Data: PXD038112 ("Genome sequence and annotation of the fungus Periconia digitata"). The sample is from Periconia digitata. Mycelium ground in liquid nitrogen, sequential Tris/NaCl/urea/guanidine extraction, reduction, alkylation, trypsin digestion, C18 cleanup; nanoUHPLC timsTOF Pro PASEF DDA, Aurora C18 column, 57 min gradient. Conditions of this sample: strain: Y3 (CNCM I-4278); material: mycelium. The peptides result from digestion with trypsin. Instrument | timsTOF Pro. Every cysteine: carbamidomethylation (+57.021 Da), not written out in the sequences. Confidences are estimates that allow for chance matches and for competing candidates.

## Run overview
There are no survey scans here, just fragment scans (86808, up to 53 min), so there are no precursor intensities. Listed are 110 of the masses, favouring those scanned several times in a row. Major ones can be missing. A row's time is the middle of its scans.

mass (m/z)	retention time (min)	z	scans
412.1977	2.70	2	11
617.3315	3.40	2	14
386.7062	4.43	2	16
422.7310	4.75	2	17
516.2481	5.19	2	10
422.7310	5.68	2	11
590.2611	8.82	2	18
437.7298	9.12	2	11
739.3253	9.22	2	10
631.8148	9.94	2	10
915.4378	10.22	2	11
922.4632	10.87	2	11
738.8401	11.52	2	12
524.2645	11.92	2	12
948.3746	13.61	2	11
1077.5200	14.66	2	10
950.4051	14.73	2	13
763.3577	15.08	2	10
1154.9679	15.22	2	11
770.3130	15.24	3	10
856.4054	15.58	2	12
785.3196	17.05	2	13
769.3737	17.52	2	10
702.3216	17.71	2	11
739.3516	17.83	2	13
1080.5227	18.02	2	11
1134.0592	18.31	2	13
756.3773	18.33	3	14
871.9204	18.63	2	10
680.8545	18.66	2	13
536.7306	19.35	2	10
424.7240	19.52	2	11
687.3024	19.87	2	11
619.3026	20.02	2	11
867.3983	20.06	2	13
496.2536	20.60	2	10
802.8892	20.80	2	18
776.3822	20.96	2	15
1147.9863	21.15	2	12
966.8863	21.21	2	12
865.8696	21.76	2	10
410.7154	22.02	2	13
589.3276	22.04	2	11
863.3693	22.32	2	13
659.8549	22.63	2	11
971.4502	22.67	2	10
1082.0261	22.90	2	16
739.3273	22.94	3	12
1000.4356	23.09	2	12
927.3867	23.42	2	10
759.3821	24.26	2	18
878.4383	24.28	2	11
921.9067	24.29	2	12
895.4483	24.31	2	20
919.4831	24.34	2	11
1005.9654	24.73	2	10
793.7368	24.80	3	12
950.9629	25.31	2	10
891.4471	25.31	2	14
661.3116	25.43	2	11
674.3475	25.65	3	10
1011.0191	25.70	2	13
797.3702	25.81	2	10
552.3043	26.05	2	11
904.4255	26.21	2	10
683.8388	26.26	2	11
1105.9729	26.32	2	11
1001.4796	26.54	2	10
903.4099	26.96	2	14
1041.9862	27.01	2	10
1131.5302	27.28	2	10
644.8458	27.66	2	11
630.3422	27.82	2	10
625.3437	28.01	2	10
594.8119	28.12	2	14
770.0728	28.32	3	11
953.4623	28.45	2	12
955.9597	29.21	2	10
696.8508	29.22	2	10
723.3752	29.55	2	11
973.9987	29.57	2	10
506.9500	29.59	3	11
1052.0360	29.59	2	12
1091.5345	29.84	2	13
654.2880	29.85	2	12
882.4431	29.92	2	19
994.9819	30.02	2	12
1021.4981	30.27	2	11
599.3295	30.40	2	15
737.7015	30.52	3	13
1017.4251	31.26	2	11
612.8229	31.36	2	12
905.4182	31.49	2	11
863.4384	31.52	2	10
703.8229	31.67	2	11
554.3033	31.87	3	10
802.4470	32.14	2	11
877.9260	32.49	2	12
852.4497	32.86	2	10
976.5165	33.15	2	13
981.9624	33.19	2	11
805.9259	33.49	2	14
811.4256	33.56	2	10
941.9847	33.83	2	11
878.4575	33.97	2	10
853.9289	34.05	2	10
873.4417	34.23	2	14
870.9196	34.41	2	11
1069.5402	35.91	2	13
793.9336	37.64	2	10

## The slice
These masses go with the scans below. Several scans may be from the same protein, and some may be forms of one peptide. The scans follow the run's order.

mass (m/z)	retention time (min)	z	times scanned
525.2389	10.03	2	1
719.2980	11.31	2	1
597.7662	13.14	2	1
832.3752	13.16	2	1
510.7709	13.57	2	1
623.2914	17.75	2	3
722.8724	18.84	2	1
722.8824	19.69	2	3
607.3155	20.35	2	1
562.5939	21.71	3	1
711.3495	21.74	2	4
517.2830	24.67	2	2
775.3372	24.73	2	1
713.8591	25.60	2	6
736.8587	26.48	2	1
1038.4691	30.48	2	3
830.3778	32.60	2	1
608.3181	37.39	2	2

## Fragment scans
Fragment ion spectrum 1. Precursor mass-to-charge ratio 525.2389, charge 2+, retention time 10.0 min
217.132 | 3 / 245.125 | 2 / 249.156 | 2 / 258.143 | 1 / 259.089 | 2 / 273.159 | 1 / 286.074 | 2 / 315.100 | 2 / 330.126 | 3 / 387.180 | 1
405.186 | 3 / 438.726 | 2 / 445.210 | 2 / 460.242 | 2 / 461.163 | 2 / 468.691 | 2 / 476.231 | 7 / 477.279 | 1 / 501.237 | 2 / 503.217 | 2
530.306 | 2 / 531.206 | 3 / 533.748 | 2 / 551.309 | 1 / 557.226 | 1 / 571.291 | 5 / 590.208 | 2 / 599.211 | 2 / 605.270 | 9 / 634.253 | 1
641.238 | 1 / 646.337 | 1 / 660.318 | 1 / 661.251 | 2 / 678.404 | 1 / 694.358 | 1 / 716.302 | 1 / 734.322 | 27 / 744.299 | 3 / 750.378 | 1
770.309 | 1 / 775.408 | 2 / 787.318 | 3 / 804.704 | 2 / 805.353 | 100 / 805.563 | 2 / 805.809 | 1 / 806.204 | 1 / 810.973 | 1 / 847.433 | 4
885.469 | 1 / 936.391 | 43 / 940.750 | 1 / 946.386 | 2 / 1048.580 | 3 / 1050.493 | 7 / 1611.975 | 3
Identified fragments: 217.132 [a2]; 258.143 [y2-H2O]; 259.089 [int. EE]; 330.126 [int. AEE]; 387.180 [y3-H2O]; 445.210 [b4]; 468.691 [y8^2+]; 476.231 [y4]; 605.270 [y5]; 716.302 [y6-H2O]; 734.322 [y6]; 805.353 [y7]; 936.391 [y8]
Assignment: IMAEEAEEK 99%

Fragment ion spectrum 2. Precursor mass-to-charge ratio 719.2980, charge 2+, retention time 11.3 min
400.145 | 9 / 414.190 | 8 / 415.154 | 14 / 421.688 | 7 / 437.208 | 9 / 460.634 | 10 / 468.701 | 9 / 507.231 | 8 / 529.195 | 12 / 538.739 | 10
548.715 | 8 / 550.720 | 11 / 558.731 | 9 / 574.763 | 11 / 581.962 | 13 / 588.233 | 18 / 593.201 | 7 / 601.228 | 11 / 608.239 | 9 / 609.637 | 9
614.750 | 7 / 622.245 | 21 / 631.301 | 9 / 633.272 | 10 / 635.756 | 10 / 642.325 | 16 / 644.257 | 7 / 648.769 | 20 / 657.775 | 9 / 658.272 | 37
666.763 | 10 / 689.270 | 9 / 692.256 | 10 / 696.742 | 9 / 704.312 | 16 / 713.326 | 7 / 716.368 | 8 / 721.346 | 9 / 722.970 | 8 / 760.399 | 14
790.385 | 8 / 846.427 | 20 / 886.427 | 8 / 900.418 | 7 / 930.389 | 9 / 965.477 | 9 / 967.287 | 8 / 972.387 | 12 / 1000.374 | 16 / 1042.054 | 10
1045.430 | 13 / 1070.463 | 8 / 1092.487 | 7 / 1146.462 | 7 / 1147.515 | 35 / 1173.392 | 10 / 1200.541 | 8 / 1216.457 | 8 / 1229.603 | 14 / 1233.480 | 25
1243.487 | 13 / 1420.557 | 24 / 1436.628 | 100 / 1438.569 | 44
Identified fragments: none made
Assignment: none found

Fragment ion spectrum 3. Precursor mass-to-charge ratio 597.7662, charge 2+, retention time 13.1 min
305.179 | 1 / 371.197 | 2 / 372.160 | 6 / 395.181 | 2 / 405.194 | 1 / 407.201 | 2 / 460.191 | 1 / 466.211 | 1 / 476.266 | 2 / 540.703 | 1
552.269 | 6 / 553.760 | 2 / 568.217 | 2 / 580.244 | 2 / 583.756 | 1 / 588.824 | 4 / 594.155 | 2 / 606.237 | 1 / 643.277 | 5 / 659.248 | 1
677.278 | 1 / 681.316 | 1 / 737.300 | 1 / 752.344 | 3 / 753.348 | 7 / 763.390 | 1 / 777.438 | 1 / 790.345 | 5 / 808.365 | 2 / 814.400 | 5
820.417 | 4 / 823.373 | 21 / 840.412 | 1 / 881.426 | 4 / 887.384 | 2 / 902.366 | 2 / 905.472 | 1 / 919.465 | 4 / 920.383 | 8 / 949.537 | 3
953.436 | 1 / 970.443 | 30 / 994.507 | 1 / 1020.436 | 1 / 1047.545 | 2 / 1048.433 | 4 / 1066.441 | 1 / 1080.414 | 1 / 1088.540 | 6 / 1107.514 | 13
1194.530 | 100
Identified fragments: 372.160 [b3]; 405.194 [y3]; 460.191 [b8^2+]; 552.269 [y4]; 643.277 [b6]; 681.316 [y5]; 752.344 [y6]; 790.345 [b7]; 823.373 [y7]; 953.436 [y8-NH3]; 970.443 [y8]; 1020.436 [a9]; 1048.433 [b9]; 1107.514 [y9]; 1194.530 [precursor]
Assignment: SHFAAEFEEK 99%

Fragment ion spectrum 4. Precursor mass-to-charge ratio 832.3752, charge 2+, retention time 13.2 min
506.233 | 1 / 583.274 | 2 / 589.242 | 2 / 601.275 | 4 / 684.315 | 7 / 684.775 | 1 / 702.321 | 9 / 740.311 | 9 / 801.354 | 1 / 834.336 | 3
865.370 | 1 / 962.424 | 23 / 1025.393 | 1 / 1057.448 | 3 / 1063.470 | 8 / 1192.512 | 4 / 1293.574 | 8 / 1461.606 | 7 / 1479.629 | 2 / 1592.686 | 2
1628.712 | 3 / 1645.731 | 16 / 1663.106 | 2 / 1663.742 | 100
Identified fragments: 506.233 [y4]; 583.274 [b6-H2O]; 601.275 [b6]; 684.315 [b7-H2O]; 702.321 [b7]; 740.311 [y13^2+]; 865.370 [y7]; 962.424 [y8]; 1057.448 [b10]; 1063.470 [y9]; 1192.512 [y10]; 1293.574 [y11]; 1461.606 [y13-H2O]; 1479.629 [y13]; 1592.686 [y14]; 1663.742 [precursor]
Assignment: AIGETETPEETEETK 99%

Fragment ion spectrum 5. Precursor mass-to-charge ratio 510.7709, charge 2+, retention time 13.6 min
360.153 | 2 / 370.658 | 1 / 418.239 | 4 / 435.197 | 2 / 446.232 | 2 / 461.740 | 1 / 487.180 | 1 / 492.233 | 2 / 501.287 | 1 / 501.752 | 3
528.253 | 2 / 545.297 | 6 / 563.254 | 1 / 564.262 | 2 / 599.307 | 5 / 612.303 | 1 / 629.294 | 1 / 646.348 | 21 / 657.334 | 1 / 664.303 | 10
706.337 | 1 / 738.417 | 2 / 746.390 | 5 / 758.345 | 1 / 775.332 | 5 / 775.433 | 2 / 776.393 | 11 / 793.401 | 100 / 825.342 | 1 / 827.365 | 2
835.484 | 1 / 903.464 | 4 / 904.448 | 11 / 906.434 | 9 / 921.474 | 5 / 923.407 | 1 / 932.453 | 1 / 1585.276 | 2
Identified fragments: 446.232 [y4]; 545.297 [y5]; 646.348 [y6]; 746.390 [b7]; 776.393 [y7-NH3]; 903.464 [y8-H2O]; 904.448 [y8-NH3]; 921.474 [y8]
Assignment: VQFTVNGQK 99%

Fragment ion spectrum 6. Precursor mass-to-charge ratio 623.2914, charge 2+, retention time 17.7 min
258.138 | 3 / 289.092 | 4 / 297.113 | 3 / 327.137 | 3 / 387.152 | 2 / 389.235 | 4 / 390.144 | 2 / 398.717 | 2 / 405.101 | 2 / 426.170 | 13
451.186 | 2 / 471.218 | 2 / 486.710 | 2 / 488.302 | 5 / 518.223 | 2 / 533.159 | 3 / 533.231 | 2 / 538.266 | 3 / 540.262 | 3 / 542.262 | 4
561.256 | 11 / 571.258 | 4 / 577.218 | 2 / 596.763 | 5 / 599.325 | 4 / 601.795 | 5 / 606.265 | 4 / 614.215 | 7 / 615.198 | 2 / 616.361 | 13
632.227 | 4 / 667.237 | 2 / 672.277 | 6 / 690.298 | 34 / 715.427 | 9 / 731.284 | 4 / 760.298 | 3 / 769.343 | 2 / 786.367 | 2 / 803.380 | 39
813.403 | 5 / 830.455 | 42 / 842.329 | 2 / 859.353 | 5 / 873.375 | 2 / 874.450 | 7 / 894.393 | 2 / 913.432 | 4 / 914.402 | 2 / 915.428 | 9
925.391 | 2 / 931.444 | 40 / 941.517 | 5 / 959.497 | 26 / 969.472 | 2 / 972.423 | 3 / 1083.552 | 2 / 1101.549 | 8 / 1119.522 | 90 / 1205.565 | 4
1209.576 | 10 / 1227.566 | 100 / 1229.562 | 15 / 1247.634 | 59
Identified fragments: 387.152 [int. EEQ]; 426.170 [b3-NH3]; 561.256 [y4]; 690.298 [y5]; 786.367 [y6-NH3]; 803.380 [y6]; 913.432 [y7-H2O]; 925.391 [b7-H2O]; 931.444 [y7]
Assignment: QWQLEEEQR 99%

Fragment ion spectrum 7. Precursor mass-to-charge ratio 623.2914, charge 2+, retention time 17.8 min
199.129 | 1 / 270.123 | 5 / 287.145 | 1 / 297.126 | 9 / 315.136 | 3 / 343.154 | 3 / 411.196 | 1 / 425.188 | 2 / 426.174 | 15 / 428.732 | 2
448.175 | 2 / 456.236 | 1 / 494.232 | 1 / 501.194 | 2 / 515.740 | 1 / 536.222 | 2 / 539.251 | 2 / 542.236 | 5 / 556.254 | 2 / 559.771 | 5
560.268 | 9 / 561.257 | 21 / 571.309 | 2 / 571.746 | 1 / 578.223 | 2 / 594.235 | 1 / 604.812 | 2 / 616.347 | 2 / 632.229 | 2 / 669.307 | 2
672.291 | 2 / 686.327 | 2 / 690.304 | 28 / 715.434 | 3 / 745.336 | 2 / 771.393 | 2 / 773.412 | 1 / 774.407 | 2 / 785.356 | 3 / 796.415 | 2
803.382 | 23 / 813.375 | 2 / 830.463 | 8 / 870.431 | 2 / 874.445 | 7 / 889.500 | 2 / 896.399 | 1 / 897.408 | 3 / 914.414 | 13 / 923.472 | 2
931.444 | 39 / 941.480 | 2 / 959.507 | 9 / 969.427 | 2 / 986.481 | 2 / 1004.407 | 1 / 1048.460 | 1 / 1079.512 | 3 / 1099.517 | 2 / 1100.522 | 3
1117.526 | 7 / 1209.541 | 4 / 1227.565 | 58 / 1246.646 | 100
Same precursor as scan 6 and at about the same time. Recurring here: scan 6's y4, y5, y6 and y7.
Identified fragments: 287.145 [a2]; 425.188 [b3-H2O]; 426.174 [b3-NH3]; 539.251 [b4-NH3]; 561.257 [y4]; 672.291 [y5-H2O]; 690.304 [y5]; 803.382 [y6]; 914.414 [y7-NH3]; 931.444 [y7]; 1099.517 [y8-H2O]; 1100.522 [y8-H2O 13C]; 1117.526 [y8]
Assignment: QWQLEEEQR 99%

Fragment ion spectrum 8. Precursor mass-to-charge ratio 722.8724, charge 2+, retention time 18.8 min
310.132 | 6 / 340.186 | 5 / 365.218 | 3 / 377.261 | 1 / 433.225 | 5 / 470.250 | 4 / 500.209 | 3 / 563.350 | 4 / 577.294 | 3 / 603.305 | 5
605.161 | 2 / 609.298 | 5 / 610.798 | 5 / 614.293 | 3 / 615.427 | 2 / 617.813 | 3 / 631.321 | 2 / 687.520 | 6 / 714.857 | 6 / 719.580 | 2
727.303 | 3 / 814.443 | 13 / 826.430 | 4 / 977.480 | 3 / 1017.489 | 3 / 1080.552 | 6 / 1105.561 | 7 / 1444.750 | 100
Identified fragments: 340.186 [b3]; 365.218 [y3]; 563.350 [y5]; 609.298 [y10-NH3^2+]; 614.293 [b5-NH3]; 617.813 [y10^2+]; 631.321 [b5]; 814.443 [y7]; 1080.552 [b9]; 1105.561 [y9]; 1444.750 [precursor]
Assignment: PIEQYHNVVFAK 75%

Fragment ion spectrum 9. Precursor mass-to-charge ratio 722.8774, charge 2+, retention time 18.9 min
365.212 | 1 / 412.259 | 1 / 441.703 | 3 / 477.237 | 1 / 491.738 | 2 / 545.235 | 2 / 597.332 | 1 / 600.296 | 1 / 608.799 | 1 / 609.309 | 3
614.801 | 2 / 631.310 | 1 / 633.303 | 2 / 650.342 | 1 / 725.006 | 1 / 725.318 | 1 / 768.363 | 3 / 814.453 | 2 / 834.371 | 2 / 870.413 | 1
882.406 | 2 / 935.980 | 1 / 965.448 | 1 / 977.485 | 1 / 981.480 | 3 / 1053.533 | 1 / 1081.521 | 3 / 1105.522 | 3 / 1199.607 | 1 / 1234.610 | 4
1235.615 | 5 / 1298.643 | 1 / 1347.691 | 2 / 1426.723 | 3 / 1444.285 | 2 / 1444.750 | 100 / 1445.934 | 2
Identified fragments: 365.212 [y3]; 441.703 [b7^2+]; 608.799 [y10-H2O^2+]; 609.309 [y10-NH3^2+]; 631.310 [b5]; 768.363 [b6]; 814.453 [y7]; 882.406 [b7]; 981.480 [b8]; 1234.610 [y10]; 1235.615 [y10 13C]; 1298.643 [b11]; 1347.691 [y11]; 1444.750 [precursor]
Assignment: PIEQYHNVVFAK 99%

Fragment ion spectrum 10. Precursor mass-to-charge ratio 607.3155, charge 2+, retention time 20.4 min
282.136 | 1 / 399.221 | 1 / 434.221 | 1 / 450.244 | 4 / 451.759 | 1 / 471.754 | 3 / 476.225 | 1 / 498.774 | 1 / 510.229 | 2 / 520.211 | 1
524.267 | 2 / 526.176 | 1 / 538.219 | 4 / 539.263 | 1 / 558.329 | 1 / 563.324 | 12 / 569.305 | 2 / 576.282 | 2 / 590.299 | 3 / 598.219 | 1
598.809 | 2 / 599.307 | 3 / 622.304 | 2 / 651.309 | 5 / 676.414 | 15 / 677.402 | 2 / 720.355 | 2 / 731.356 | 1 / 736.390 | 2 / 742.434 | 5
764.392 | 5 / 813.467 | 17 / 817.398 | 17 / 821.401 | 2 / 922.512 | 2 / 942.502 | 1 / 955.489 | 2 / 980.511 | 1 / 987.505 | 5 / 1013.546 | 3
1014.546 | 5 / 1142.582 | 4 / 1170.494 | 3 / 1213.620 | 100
Identified fragments: 450.244 [y4]; 471.754 [y8^2+]; 498.774 [y9-NH3^2+]; 510.229 [a5]; 520.211 [b5-H2O]; 538.219 [b5]; 563.324 [y5]; 598.809 [precursor-NH3^2+]; 651.309 [b6]; 676.414 [y6]; 736.390 [a7]; 764.392 [b7]; 813.467 [y7]; 821.401 [b8]; 942.502 [y8]; 1013.546 [y9]; 1142.582 [y10]; 1213.620 [precursor]
Assignment: AEAEHLIGFAR 99%

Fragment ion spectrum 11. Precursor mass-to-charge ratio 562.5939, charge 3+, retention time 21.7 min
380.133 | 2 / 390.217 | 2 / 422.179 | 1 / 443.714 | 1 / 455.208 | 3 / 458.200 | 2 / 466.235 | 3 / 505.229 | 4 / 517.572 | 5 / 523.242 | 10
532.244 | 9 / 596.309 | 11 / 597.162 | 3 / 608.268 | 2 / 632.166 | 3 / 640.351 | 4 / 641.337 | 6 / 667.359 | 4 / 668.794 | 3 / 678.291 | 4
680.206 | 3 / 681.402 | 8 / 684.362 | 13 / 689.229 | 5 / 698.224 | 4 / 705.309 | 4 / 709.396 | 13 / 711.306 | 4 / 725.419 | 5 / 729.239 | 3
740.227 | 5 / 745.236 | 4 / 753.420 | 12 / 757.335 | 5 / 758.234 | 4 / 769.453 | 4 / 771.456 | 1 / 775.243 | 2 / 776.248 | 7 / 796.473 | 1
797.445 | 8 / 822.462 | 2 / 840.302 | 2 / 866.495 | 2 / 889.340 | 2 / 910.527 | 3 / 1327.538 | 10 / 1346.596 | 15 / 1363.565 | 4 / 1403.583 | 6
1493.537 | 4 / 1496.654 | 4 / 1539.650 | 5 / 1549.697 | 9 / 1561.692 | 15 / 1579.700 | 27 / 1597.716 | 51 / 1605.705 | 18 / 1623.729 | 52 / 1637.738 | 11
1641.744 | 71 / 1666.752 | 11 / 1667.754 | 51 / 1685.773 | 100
Identified fragments: none made
Assignment: not identified

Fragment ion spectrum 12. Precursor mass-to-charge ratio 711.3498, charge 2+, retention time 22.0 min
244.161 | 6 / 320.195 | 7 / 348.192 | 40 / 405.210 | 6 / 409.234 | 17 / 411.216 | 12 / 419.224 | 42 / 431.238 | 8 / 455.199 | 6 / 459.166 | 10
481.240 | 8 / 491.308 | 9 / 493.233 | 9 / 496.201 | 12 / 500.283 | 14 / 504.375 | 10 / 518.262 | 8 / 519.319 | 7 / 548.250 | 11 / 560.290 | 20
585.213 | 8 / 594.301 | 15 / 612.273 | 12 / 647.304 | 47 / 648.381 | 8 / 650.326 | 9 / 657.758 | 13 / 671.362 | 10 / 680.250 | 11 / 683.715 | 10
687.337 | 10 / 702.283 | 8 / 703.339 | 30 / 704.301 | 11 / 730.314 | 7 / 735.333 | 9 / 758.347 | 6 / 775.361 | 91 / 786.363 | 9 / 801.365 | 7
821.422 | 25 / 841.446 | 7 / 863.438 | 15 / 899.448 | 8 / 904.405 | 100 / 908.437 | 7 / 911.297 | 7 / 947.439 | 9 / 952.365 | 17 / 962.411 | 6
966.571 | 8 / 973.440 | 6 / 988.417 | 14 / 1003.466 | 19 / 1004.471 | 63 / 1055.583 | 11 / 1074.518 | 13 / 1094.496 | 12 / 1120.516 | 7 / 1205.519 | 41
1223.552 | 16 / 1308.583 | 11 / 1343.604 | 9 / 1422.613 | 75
Identified fragments: 320.195 [a3]; 348.192 [b3]; 419.224 [b4]; 431.238 [y5]; 493.233 [y10-H2O^2+]; 500.283 [b5-H2O]; 594.301 [y12^2+]; 647.304 [y7]; 758.347 [y8-NH3]; 775.361 [y8]; 904.405 [y9]; 973.440 [b9-H2O]; 1003.466 [y10]; 1074.518 [y11]
Assignment: SFLAVEQSEGAGAR 99%

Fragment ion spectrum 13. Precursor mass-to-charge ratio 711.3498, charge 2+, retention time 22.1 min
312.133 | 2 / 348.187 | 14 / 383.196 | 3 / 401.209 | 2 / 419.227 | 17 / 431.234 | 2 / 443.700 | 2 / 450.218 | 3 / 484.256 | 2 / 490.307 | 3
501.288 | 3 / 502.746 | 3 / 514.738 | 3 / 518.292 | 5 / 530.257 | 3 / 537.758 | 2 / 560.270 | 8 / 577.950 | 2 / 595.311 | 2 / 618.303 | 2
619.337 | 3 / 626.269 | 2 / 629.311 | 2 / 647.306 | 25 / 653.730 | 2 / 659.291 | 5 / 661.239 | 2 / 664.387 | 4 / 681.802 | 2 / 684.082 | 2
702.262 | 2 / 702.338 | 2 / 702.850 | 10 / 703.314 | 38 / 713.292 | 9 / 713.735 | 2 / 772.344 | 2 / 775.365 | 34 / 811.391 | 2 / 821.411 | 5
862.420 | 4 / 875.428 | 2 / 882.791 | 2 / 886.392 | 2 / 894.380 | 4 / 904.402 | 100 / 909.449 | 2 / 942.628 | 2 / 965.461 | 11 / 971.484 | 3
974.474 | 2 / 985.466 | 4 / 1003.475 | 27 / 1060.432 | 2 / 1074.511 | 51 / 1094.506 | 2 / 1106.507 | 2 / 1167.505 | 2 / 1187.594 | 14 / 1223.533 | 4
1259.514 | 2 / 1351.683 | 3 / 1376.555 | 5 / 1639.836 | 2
Same precursor as scan 12 and at about the same time. Recurring here: that scan's b3, b4, y5, y7, y8, y9, y10 and y11.
Identified fragments: 348.187 [b3]; 401.209 [b4-H2O]; 419.227 [b4]; 431.234 [y5]; 443.700 [y9-H2O^2+]; 518.292 [b5]; 537.758 [y11^2+]; 560.270 [y6]; 647.306 [y7]; 702.338 [precursor-H2O^2+]; 775.365 [y8]; 862.420 [b8]; 886.392 [y9-H2O]; 904.402 [y9]; 985.466 [y10-H2O]; 1003.475 [y10]; 1074.511 [y11]; 1187.594 [y12]
Assignment: SFLAVEQSEGAGAR 99%

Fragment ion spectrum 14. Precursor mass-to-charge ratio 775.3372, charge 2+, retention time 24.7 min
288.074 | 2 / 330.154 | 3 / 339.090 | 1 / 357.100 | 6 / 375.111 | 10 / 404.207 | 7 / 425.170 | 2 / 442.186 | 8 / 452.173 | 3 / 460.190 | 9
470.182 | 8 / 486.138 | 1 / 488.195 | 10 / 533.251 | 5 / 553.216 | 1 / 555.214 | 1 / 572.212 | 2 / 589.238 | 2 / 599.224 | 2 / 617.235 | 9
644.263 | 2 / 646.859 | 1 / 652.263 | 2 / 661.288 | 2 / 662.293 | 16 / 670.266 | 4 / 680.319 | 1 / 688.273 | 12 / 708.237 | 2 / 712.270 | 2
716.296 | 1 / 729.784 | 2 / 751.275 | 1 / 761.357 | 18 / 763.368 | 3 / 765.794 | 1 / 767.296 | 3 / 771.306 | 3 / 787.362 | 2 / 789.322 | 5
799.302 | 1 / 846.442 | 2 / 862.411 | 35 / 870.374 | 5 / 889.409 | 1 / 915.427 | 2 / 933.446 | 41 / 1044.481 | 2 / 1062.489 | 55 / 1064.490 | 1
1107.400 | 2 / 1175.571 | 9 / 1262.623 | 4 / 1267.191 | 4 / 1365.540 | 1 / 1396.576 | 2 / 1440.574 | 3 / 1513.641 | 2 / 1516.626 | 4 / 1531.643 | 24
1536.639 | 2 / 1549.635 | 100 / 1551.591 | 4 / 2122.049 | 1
Identified fragments: 357.100 [b4-H2O]; 375.111 [b4]; 404.207 [y4]; 470.182 [b5-H2O]; 488.195 [b5]; 533.251 [y5]; 589.238 [a6]; 599.224 [b6-H2O]; 617.235 [b6]; 662.293 [y6]; 670.266 [b7-H2O]; 680.319 [y13-H2O^2+]; 688.273 [b7]; 761.357 [y7]; 771.306 [b8-H2O]; 789.322 [b8]; 862.411 [y8]; 870.374 [b9-H2O]; 915.427 [y9-H2O]; 933.446 [y9]; 1044.481 [y10-H2O]; 1062.489 [y10]; 1175.571 [y11]
Assignment: DGDSIEATVEEGAEK 99%

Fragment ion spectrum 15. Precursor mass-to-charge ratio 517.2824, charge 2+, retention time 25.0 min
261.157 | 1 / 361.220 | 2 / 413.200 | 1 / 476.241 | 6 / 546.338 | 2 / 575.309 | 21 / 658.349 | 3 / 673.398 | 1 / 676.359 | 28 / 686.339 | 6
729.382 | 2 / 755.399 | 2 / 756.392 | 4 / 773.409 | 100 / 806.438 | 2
Identified fragments: 261.157 [b2]; 658.349 [b6-H2O]; 676.359 [b6]; 755.399 [b7-H2O]; 756.392 [b7-NH3]; 773.409 [b7]
Assignment: LFTSNIPNK 90%

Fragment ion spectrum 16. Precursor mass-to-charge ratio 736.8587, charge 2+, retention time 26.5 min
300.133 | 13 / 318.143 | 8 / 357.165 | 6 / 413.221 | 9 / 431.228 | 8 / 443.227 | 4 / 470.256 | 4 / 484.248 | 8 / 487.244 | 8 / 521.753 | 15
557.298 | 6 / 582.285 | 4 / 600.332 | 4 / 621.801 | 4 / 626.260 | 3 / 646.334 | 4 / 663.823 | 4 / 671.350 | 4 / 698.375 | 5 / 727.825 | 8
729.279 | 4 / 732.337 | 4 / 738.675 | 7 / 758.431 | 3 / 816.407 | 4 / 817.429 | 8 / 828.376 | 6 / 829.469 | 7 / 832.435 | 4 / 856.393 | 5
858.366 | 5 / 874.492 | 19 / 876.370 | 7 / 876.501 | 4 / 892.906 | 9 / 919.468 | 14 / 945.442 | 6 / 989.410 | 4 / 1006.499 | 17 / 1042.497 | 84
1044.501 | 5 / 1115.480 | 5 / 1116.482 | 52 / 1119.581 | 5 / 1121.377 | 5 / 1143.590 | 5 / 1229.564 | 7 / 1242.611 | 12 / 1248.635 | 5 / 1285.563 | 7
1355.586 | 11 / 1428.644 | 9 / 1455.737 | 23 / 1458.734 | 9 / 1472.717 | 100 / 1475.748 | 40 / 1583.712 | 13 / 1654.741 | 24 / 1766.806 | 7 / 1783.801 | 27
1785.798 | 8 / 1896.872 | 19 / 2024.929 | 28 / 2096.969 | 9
Identified fragments: 300.133 [b3-H2O]; 318.143 [b3]; 413.221 [b4-H2O]; 431.228 [b4]; 487.244 [y4]; 521.753 [y9^2+]; 600.332 [y5]; 621.801 [y11^2+]; 671.350 [y12^2+]; 816.407 [y7]; 945.442 [y8]; 1042.497 [y9]; 1242.611 [y11]; 1472.717 [precursor]
Assignment: MVSIPESELPENK 99%
Probable co-eluting peptide: LAELEAEVDDTNDVHNAINK, charge 3, m/z 737.35; its peaks: 1583.712 [y14]; 1783.801 [y16]; 1896.872 [y17]; 2096.969 [y19]

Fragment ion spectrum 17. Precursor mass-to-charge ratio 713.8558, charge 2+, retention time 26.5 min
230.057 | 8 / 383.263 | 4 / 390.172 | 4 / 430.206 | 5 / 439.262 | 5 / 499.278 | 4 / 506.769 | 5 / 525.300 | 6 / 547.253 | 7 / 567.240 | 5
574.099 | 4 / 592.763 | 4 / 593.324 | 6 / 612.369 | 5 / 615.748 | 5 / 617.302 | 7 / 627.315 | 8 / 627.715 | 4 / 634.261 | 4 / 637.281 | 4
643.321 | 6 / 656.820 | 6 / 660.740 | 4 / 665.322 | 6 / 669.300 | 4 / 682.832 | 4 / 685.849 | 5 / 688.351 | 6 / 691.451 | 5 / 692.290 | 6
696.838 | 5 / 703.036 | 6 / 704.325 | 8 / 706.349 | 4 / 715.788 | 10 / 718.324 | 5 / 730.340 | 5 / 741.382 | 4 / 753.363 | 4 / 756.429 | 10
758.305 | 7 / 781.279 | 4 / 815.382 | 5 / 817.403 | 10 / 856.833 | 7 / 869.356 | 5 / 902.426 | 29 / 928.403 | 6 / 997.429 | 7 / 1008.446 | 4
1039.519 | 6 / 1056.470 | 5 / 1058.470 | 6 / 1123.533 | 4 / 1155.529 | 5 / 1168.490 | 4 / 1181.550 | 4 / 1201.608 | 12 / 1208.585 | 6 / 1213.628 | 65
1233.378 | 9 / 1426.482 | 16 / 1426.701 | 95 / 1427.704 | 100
Identified fragments: 612.369 [y5]; 656.820 [y12-NH3^2+]; 665.322 [y12^2+]; 756.429 [y7]; 758.305 [b7]; 928.403 [b9]; 1039.519 [y9-H2O]; 1056.470 [b10]; 1155.529 [b11]; 1201.608 [y11]; 1426.701 [precursor]; 1427.704 [precursor 13C]
Assignment: PQSGDWSGIQVPR 70%

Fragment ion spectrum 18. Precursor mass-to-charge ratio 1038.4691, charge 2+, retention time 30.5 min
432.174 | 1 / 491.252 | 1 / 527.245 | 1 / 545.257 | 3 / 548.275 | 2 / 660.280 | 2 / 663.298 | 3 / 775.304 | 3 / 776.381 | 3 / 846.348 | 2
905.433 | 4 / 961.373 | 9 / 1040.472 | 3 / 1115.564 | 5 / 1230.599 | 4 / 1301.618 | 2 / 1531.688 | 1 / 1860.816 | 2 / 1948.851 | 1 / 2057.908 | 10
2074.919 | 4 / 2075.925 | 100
Identified fragments: 432.174 [b4]; 491.252 [y5]; 527.245 [b5-H2O]; 545.257 [b5]; 548.275 [y6]; 660.280 [b6]; 663.298 [y7]; 775.304 [b7]; 776.381 [y8]; 846.348 [b8]; 905.433 [y9]; 961.373 [b9]; 1115.564 [y11]; 1230.599 [y12]; 1301.618 [y13]; 1531.688 [y15]; 1860.816 [y18]; 2075.925 [precursor]
Assignment: TNTDIDDADPLELDGTSGAR 99%

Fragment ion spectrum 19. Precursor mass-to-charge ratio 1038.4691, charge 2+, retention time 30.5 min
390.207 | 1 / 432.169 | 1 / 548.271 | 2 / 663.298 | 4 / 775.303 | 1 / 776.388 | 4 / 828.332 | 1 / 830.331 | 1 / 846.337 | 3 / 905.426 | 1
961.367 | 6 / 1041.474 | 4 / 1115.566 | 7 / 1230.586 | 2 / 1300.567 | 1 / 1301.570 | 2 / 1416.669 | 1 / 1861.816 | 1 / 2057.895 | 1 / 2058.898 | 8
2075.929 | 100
Same precursor as scan 18 and at about the same time. Recurring here: scan 18's b8, b9, y6, y7, y8, y9, y11 and y12.
Identified fragments: 390.207 [y4]; 432.169 [b4]; 548.271 [y6]; 663.298 [y7]; 775.303 [b7]; 776.388 [y8]; 828.332 [b8-H2O]; 846.337 [b8]; 905.426 [y9]; 961.367 [b9]; 1115.566 [y11]; 1230.586 [y12]; 1300.567 [b12]; 1301.570 [b12 13C]; 1416.669 [y14]; 2075.929 [precursor]
Assignment: TNTDIDDADPLELDGTSGAR 99%

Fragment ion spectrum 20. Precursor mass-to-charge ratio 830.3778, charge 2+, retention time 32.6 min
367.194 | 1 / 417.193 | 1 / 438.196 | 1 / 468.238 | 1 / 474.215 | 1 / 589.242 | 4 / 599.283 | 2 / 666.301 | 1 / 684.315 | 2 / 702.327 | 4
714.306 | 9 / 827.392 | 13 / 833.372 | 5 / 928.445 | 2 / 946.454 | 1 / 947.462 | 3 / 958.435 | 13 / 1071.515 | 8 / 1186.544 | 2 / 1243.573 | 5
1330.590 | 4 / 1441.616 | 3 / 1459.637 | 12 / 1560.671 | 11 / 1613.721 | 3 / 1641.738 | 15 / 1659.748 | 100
Identified fragments: 367.194 [y3]; 417.193 [b4]; 468.238 [y4]; 474.215 [b5]; 589.242 [b6]; 599.283 [y5]; 684.315 [b7-H2O]; 702.327 [b7]; 714.306 [y6]; 827.392 [y7]; 833.372 [b8]; 928.445 [b9-H2O]; 946.454 [b9]; 958.435 [y8]; 1071.515 [y9]; 1186.544 [y10]; 1243.573 [y11]; 1330.590 [y12]; 1441.616 [y13-H2O]; 1459.637 [y13]; 1560.671 [y14]; 1659.748 [precursor]
Assignment: VTESGDLMLDMTGYK 99%

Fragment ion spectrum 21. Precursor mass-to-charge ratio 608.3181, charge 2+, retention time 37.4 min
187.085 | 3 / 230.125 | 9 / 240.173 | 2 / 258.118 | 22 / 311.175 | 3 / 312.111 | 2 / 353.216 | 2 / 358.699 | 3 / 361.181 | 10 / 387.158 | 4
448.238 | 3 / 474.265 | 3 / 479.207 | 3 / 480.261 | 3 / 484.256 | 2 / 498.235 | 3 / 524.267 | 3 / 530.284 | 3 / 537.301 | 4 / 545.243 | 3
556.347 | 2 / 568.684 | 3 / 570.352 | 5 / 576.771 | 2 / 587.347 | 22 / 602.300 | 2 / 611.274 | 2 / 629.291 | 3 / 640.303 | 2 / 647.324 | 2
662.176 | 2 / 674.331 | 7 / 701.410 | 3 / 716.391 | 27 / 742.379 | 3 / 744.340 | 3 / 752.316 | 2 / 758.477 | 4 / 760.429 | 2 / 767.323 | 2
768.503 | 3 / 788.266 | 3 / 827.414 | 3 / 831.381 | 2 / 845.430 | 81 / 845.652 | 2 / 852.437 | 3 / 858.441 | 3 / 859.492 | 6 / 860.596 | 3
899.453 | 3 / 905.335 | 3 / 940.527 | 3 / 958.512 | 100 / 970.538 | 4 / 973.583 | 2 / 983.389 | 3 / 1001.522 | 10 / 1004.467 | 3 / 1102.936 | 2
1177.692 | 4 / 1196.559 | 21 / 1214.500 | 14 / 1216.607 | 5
Identified fragments: 230.125 [a2]; 358.699 [y6^2+]; 361.181 [y3]; 474.265 [y4]; 587.347 [y5]; 611.274 [b5-H2O]; 629.291 [b5]; 716.391 [y6]; 742.379 [b6]; 845.430 [y7]; 958.512 [y8]
Assignment: AWIEEILGER 99%

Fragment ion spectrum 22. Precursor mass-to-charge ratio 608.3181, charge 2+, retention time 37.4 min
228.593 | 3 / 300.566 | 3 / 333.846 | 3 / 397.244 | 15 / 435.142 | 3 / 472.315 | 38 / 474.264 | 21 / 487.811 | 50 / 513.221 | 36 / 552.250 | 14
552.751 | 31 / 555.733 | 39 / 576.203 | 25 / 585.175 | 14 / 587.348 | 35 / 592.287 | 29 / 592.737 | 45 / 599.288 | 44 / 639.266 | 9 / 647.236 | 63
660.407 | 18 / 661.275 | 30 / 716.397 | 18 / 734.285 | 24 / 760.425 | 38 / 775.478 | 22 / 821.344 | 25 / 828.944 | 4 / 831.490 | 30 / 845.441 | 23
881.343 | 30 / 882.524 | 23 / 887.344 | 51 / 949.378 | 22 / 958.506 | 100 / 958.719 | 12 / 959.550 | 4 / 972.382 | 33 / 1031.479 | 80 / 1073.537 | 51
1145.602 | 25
Same precursor as scan 21 and at about the same time. Recurring here: that scan's y4, y5, y6, y7 and y8.
Identified fragments: 474.264 [y4]; 587.348 [y5]; 716.397 [y6]; 845.441 [y7]; 958.506 [y8]
Assignment: AWIEEILGER 98%

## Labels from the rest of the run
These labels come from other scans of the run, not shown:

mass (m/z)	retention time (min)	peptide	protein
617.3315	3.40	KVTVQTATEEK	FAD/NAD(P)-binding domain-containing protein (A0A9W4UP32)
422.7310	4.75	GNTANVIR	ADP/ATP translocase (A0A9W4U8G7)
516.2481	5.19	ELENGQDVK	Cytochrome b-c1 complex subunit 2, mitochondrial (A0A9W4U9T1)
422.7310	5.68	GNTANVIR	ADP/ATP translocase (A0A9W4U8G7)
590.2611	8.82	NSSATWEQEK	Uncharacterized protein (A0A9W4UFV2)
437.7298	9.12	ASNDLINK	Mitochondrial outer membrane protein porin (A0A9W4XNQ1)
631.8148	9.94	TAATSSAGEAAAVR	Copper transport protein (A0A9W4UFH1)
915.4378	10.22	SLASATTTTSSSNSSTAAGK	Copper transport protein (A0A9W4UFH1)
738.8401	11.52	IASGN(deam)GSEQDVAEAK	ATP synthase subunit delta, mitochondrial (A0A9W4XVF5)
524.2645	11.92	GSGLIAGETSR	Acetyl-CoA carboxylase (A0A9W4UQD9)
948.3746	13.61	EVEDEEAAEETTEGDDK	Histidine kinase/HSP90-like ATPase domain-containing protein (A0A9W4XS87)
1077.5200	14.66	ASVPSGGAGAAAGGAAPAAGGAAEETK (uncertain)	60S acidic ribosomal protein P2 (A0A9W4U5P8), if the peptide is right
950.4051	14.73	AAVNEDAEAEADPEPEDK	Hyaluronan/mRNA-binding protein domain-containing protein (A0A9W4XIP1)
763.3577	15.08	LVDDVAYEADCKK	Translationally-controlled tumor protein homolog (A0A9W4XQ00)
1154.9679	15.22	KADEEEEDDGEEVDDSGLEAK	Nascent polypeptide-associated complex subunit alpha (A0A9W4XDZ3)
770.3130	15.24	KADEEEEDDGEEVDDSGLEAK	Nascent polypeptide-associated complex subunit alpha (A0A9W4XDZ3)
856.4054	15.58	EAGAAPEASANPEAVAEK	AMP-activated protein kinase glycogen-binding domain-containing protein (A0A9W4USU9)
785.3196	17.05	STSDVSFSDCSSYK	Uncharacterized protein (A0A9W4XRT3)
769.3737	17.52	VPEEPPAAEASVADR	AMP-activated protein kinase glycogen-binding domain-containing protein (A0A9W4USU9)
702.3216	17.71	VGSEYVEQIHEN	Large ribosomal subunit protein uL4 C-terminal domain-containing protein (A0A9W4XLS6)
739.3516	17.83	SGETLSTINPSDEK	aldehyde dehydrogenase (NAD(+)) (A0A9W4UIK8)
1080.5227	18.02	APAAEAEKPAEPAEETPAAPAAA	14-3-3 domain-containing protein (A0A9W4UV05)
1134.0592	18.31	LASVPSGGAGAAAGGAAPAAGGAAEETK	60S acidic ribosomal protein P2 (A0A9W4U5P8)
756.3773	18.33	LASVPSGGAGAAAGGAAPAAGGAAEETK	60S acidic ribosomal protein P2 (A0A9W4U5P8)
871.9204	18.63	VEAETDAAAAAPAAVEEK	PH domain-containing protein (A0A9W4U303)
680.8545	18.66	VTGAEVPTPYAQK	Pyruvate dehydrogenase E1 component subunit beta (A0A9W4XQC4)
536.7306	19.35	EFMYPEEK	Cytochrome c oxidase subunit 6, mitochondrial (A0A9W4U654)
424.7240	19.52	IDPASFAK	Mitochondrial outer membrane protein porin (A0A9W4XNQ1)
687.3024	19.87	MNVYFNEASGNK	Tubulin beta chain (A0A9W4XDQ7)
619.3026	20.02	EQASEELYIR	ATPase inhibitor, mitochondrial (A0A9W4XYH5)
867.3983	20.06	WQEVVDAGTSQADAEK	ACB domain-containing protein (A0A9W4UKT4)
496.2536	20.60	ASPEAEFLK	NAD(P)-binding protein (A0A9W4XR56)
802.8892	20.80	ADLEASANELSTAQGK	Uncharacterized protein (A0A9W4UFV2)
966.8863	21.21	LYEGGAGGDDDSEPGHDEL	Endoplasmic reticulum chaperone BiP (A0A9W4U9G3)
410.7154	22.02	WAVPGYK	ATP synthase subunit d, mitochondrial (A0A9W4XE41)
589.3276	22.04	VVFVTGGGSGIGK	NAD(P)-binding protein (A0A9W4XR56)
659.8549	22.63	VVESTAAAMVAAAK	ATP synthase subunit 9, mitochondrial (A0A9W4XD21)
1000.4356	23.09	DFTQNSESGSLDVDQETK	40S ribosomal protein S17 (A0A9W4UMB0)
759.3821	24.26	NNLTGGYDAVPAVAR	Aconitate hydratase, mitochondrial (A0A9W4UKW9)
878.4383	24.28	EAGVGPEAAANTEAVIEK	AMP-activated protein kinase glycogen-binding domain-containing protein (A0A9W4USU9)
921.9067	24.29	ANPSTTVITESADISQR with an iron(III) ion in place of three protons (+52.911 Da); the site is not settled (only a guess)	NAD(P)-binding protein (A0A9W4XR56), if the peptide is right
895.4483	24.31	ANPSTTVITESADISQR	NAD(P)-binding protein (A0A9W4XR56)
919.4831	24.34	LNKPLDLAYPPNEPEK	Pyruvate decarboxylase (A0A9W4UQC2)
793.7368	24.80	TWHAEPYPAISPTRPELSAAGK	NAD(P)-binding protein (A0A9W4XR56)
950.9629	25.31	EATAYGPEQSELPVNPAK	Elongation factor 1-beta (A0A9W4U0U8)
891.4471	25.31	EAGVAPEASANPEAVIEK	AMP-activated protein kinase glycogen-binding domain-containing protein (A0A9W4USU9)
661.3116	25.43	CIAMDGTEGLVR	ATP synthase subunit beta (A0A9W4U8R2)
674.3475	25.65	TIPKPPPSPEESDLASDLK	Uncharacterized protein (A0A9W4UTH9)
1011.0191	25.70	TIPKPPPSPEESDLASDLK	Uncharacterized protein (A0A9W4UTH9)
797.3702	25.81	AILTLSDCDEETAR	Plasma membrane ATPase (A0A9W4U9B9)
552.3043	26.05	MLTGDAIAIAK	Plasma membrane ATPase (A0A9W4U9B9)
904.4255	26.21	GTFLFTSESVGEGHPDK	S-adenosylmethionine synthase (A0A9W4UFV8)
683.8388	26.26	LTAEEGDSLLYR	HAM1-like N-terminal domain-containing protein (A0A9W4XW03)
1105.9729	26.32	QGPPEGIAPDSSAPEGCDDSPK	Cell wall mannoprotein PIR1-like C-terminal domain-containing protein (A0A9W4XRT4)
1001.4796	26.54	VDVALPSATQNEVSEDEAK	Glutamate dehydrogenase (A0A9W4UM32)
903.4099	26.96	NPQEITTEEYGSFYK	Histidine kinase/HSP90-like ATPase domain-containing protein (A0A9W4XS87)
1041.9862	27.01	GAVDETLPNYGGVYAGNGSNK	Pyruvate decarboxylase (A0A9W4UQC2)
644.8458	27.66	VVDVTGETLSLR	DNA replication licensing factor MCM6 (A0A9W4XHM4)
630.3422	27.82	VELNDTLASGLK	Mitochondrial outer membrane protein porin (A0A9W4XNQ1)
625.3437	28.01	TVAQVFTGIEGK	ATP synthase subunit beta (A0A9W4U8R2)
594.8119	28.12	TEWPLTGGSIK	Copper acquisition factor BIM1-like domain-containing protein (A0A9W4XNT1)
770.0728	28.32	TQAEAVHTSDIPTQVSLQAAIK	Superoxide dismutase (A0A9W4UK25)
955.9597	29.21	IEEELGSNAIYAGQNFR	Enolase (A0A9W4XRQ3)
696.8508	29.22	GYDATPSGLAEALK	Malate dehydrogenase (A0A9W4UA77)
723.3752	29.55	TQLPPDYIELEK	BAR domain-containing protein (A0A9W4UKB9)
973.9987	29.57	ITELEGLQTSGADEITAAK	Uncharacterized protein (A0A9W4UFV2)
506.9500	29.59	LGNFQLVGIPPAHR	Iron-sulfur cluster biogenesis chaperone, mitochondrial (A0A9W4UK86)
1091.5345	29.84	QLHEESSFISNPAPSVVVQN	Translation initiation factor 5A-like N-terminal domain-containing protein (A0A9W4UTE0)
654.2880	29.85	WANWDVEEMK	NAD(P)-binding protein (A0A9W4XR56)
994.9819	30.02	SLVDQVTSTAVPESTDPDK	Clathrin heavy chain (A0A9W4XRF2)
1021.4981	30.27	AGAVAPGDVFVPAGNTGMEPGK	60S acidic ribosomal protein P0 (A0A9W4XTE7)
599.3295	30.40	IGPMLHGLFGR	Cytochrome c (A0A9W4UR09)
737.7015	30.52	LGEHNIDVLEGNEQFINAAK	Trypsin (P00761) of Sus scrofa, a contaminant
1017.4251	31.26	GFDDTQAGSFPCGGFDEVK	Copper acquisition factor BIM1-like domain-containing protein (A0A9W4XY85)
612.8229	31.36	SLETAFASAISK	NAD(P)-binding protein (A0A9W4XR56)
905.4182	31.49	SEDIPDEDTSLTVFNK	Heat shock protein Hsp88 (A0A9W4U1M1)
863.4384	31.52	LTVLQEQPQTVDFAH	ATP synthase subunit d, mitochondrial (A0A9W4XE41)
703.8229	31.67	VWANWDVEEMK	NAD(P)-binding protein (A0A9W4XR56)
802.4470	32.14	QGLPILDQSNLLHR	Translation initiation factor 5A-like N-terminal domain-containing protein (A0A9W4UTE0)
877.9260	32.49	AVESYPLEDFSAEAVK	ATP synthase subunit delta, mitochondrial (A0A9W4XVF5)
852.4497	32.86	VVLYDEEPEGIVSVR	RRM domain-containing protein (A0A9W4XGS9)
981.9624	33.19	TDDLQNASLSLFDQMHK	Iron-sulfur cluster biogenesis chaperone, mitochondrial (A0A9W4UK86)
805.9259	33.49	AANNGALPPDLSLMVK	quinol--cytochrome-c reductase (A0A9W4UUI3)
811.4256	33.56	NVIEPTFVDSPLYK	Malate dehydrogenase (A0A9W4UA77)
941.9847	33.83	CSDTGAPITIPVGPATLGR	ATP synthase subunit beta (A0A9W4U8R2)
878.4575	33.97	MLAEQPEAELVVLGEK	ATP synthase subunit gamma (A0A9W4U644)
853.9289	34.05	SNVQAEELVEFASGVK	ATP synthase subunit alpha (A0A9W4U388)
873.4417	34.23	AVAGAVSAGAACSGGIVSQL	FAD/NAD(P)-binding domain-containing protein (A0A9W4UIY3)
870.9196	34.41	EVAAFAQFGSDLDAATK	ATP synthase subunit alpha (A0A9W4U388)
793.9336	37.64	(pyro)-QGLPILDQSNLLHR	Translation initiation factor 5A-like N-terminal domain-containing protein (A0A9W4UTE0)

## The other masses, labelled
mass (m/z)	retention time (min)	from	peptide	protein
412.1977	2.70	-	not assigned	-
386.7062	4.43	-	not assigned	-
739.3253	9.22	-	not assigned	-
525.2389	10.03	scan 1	IMAEEAEEK	Calponin-homology (CH) domain-containing protein (A0A9W4U8E3)
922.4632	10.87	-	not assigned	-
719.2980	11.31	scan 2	not assigned	-
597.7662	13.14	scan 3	SHFAAEFEEK	LNS2/PITP domain-containing protein (A0A9W4USB6)
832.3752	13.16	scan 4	AIGETETPEETEETK	Ribosome assembly protein 1 (A0A9W4XWI1)
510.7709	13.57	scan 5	VQFTVNGQK	LNS2/PITP domain-containing protein (A0A9W4USB6)
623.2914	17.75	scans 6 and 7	QWQLEEEQR	Calponin-homology (CH) domain-containing protein (A0A9W4U8E3)
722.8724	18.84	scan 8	PIEQYHNVVFAK (uncertain)	Pirin (A0A9W4UBY0), if the peptide is right
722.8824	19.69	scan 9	PIEQYHNVVFAK	Pirin (A0A9W4UBY0)
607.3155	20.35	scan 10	AEAEHLIGFAR	Ribosome assembly protein 1 (A0A9W4XWI1)
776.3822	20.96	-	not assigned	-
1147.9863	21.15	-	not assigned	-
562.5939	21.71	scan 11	not assigned	-
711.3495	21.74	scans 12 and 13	SFLAVEQSEGAGAR	Pirin (A0A9W4UBY0)
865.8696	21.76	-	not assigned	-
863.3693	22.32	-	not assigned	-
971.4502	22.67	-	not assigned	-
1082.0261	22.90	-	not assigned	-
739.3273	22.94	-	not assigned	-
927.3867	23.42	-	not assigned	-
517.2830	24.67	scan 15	LFTSNIPNK	LNS2/PITP domain-containing protein (A0A9W4USB6)
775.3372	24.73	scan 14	DGDSIEATVEEGAEK	Pirin (A0A9W4UBY0)
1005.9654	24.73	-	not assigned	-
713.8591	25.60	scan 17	PQSGDWSGIQVPR (uncertain)	LNS2/PITP domain-containing protein (A0A9W4USB6), if the peptide is right
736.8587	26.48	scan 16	MVSIPESELPENK	Ribosome assembly protein 1 (A0A9W4XWI1)
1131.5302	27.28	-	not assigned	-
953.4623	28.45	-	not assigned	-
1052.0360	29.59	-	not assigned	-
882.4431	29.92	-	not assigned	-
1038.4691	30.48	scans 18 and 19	TNTDIDDADPLELDGTSGAR	LNS2/PITP domain-containing protein (A0A9W4USB6)
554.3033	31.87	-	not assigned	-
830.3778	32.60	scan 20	VTESGDLMLDMTGYK	LNS2/PITP domain-containing protein (A0A9W4USB6)
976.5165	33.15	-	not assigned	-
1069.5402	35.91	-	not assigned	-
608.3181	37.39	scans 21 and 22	AWIEEILGER	Calponin-homology (CH) domain-containing protein (A0A9W4U8E3)

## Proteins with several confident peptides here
- Scans 1, 6, 7, 21 and 22: 3 peptides of Calponin-homology (CH) domain-containing protein (PDIGIT_LOCUS3304, A0A9W4U8E3). These scans cover residues 29-38, 298-306 and 347-355 of its 679 residues.
- Scans 3, 5, 15, 18, 19 and 20: 5 peptides of LNS2/PITP domain-containing protein (PDIGIT_LOCUS13021, A0A9W4USB6). These scans cover residues 61-69, 116-135, 176-185 and 228-251 of its 803 residues. Scan 17 may belong here too.
- Scans 4, 10 and 16: 3 peptides of Ribosome assembly protein 1 (PDIGIT_LOCUS14082, A0A9W4XWI1). These scans cover residues 446-458 and 505-530 of its 1096 residues.
- Scans 9, 12, 13 and 14: 3 peptides of Pirin (PDIGIT_LOCUS4497, A0A9W4UBY0). These scans cover residues 82-95 and 288-314 of its 374 residues. Scan 8 may belong here too.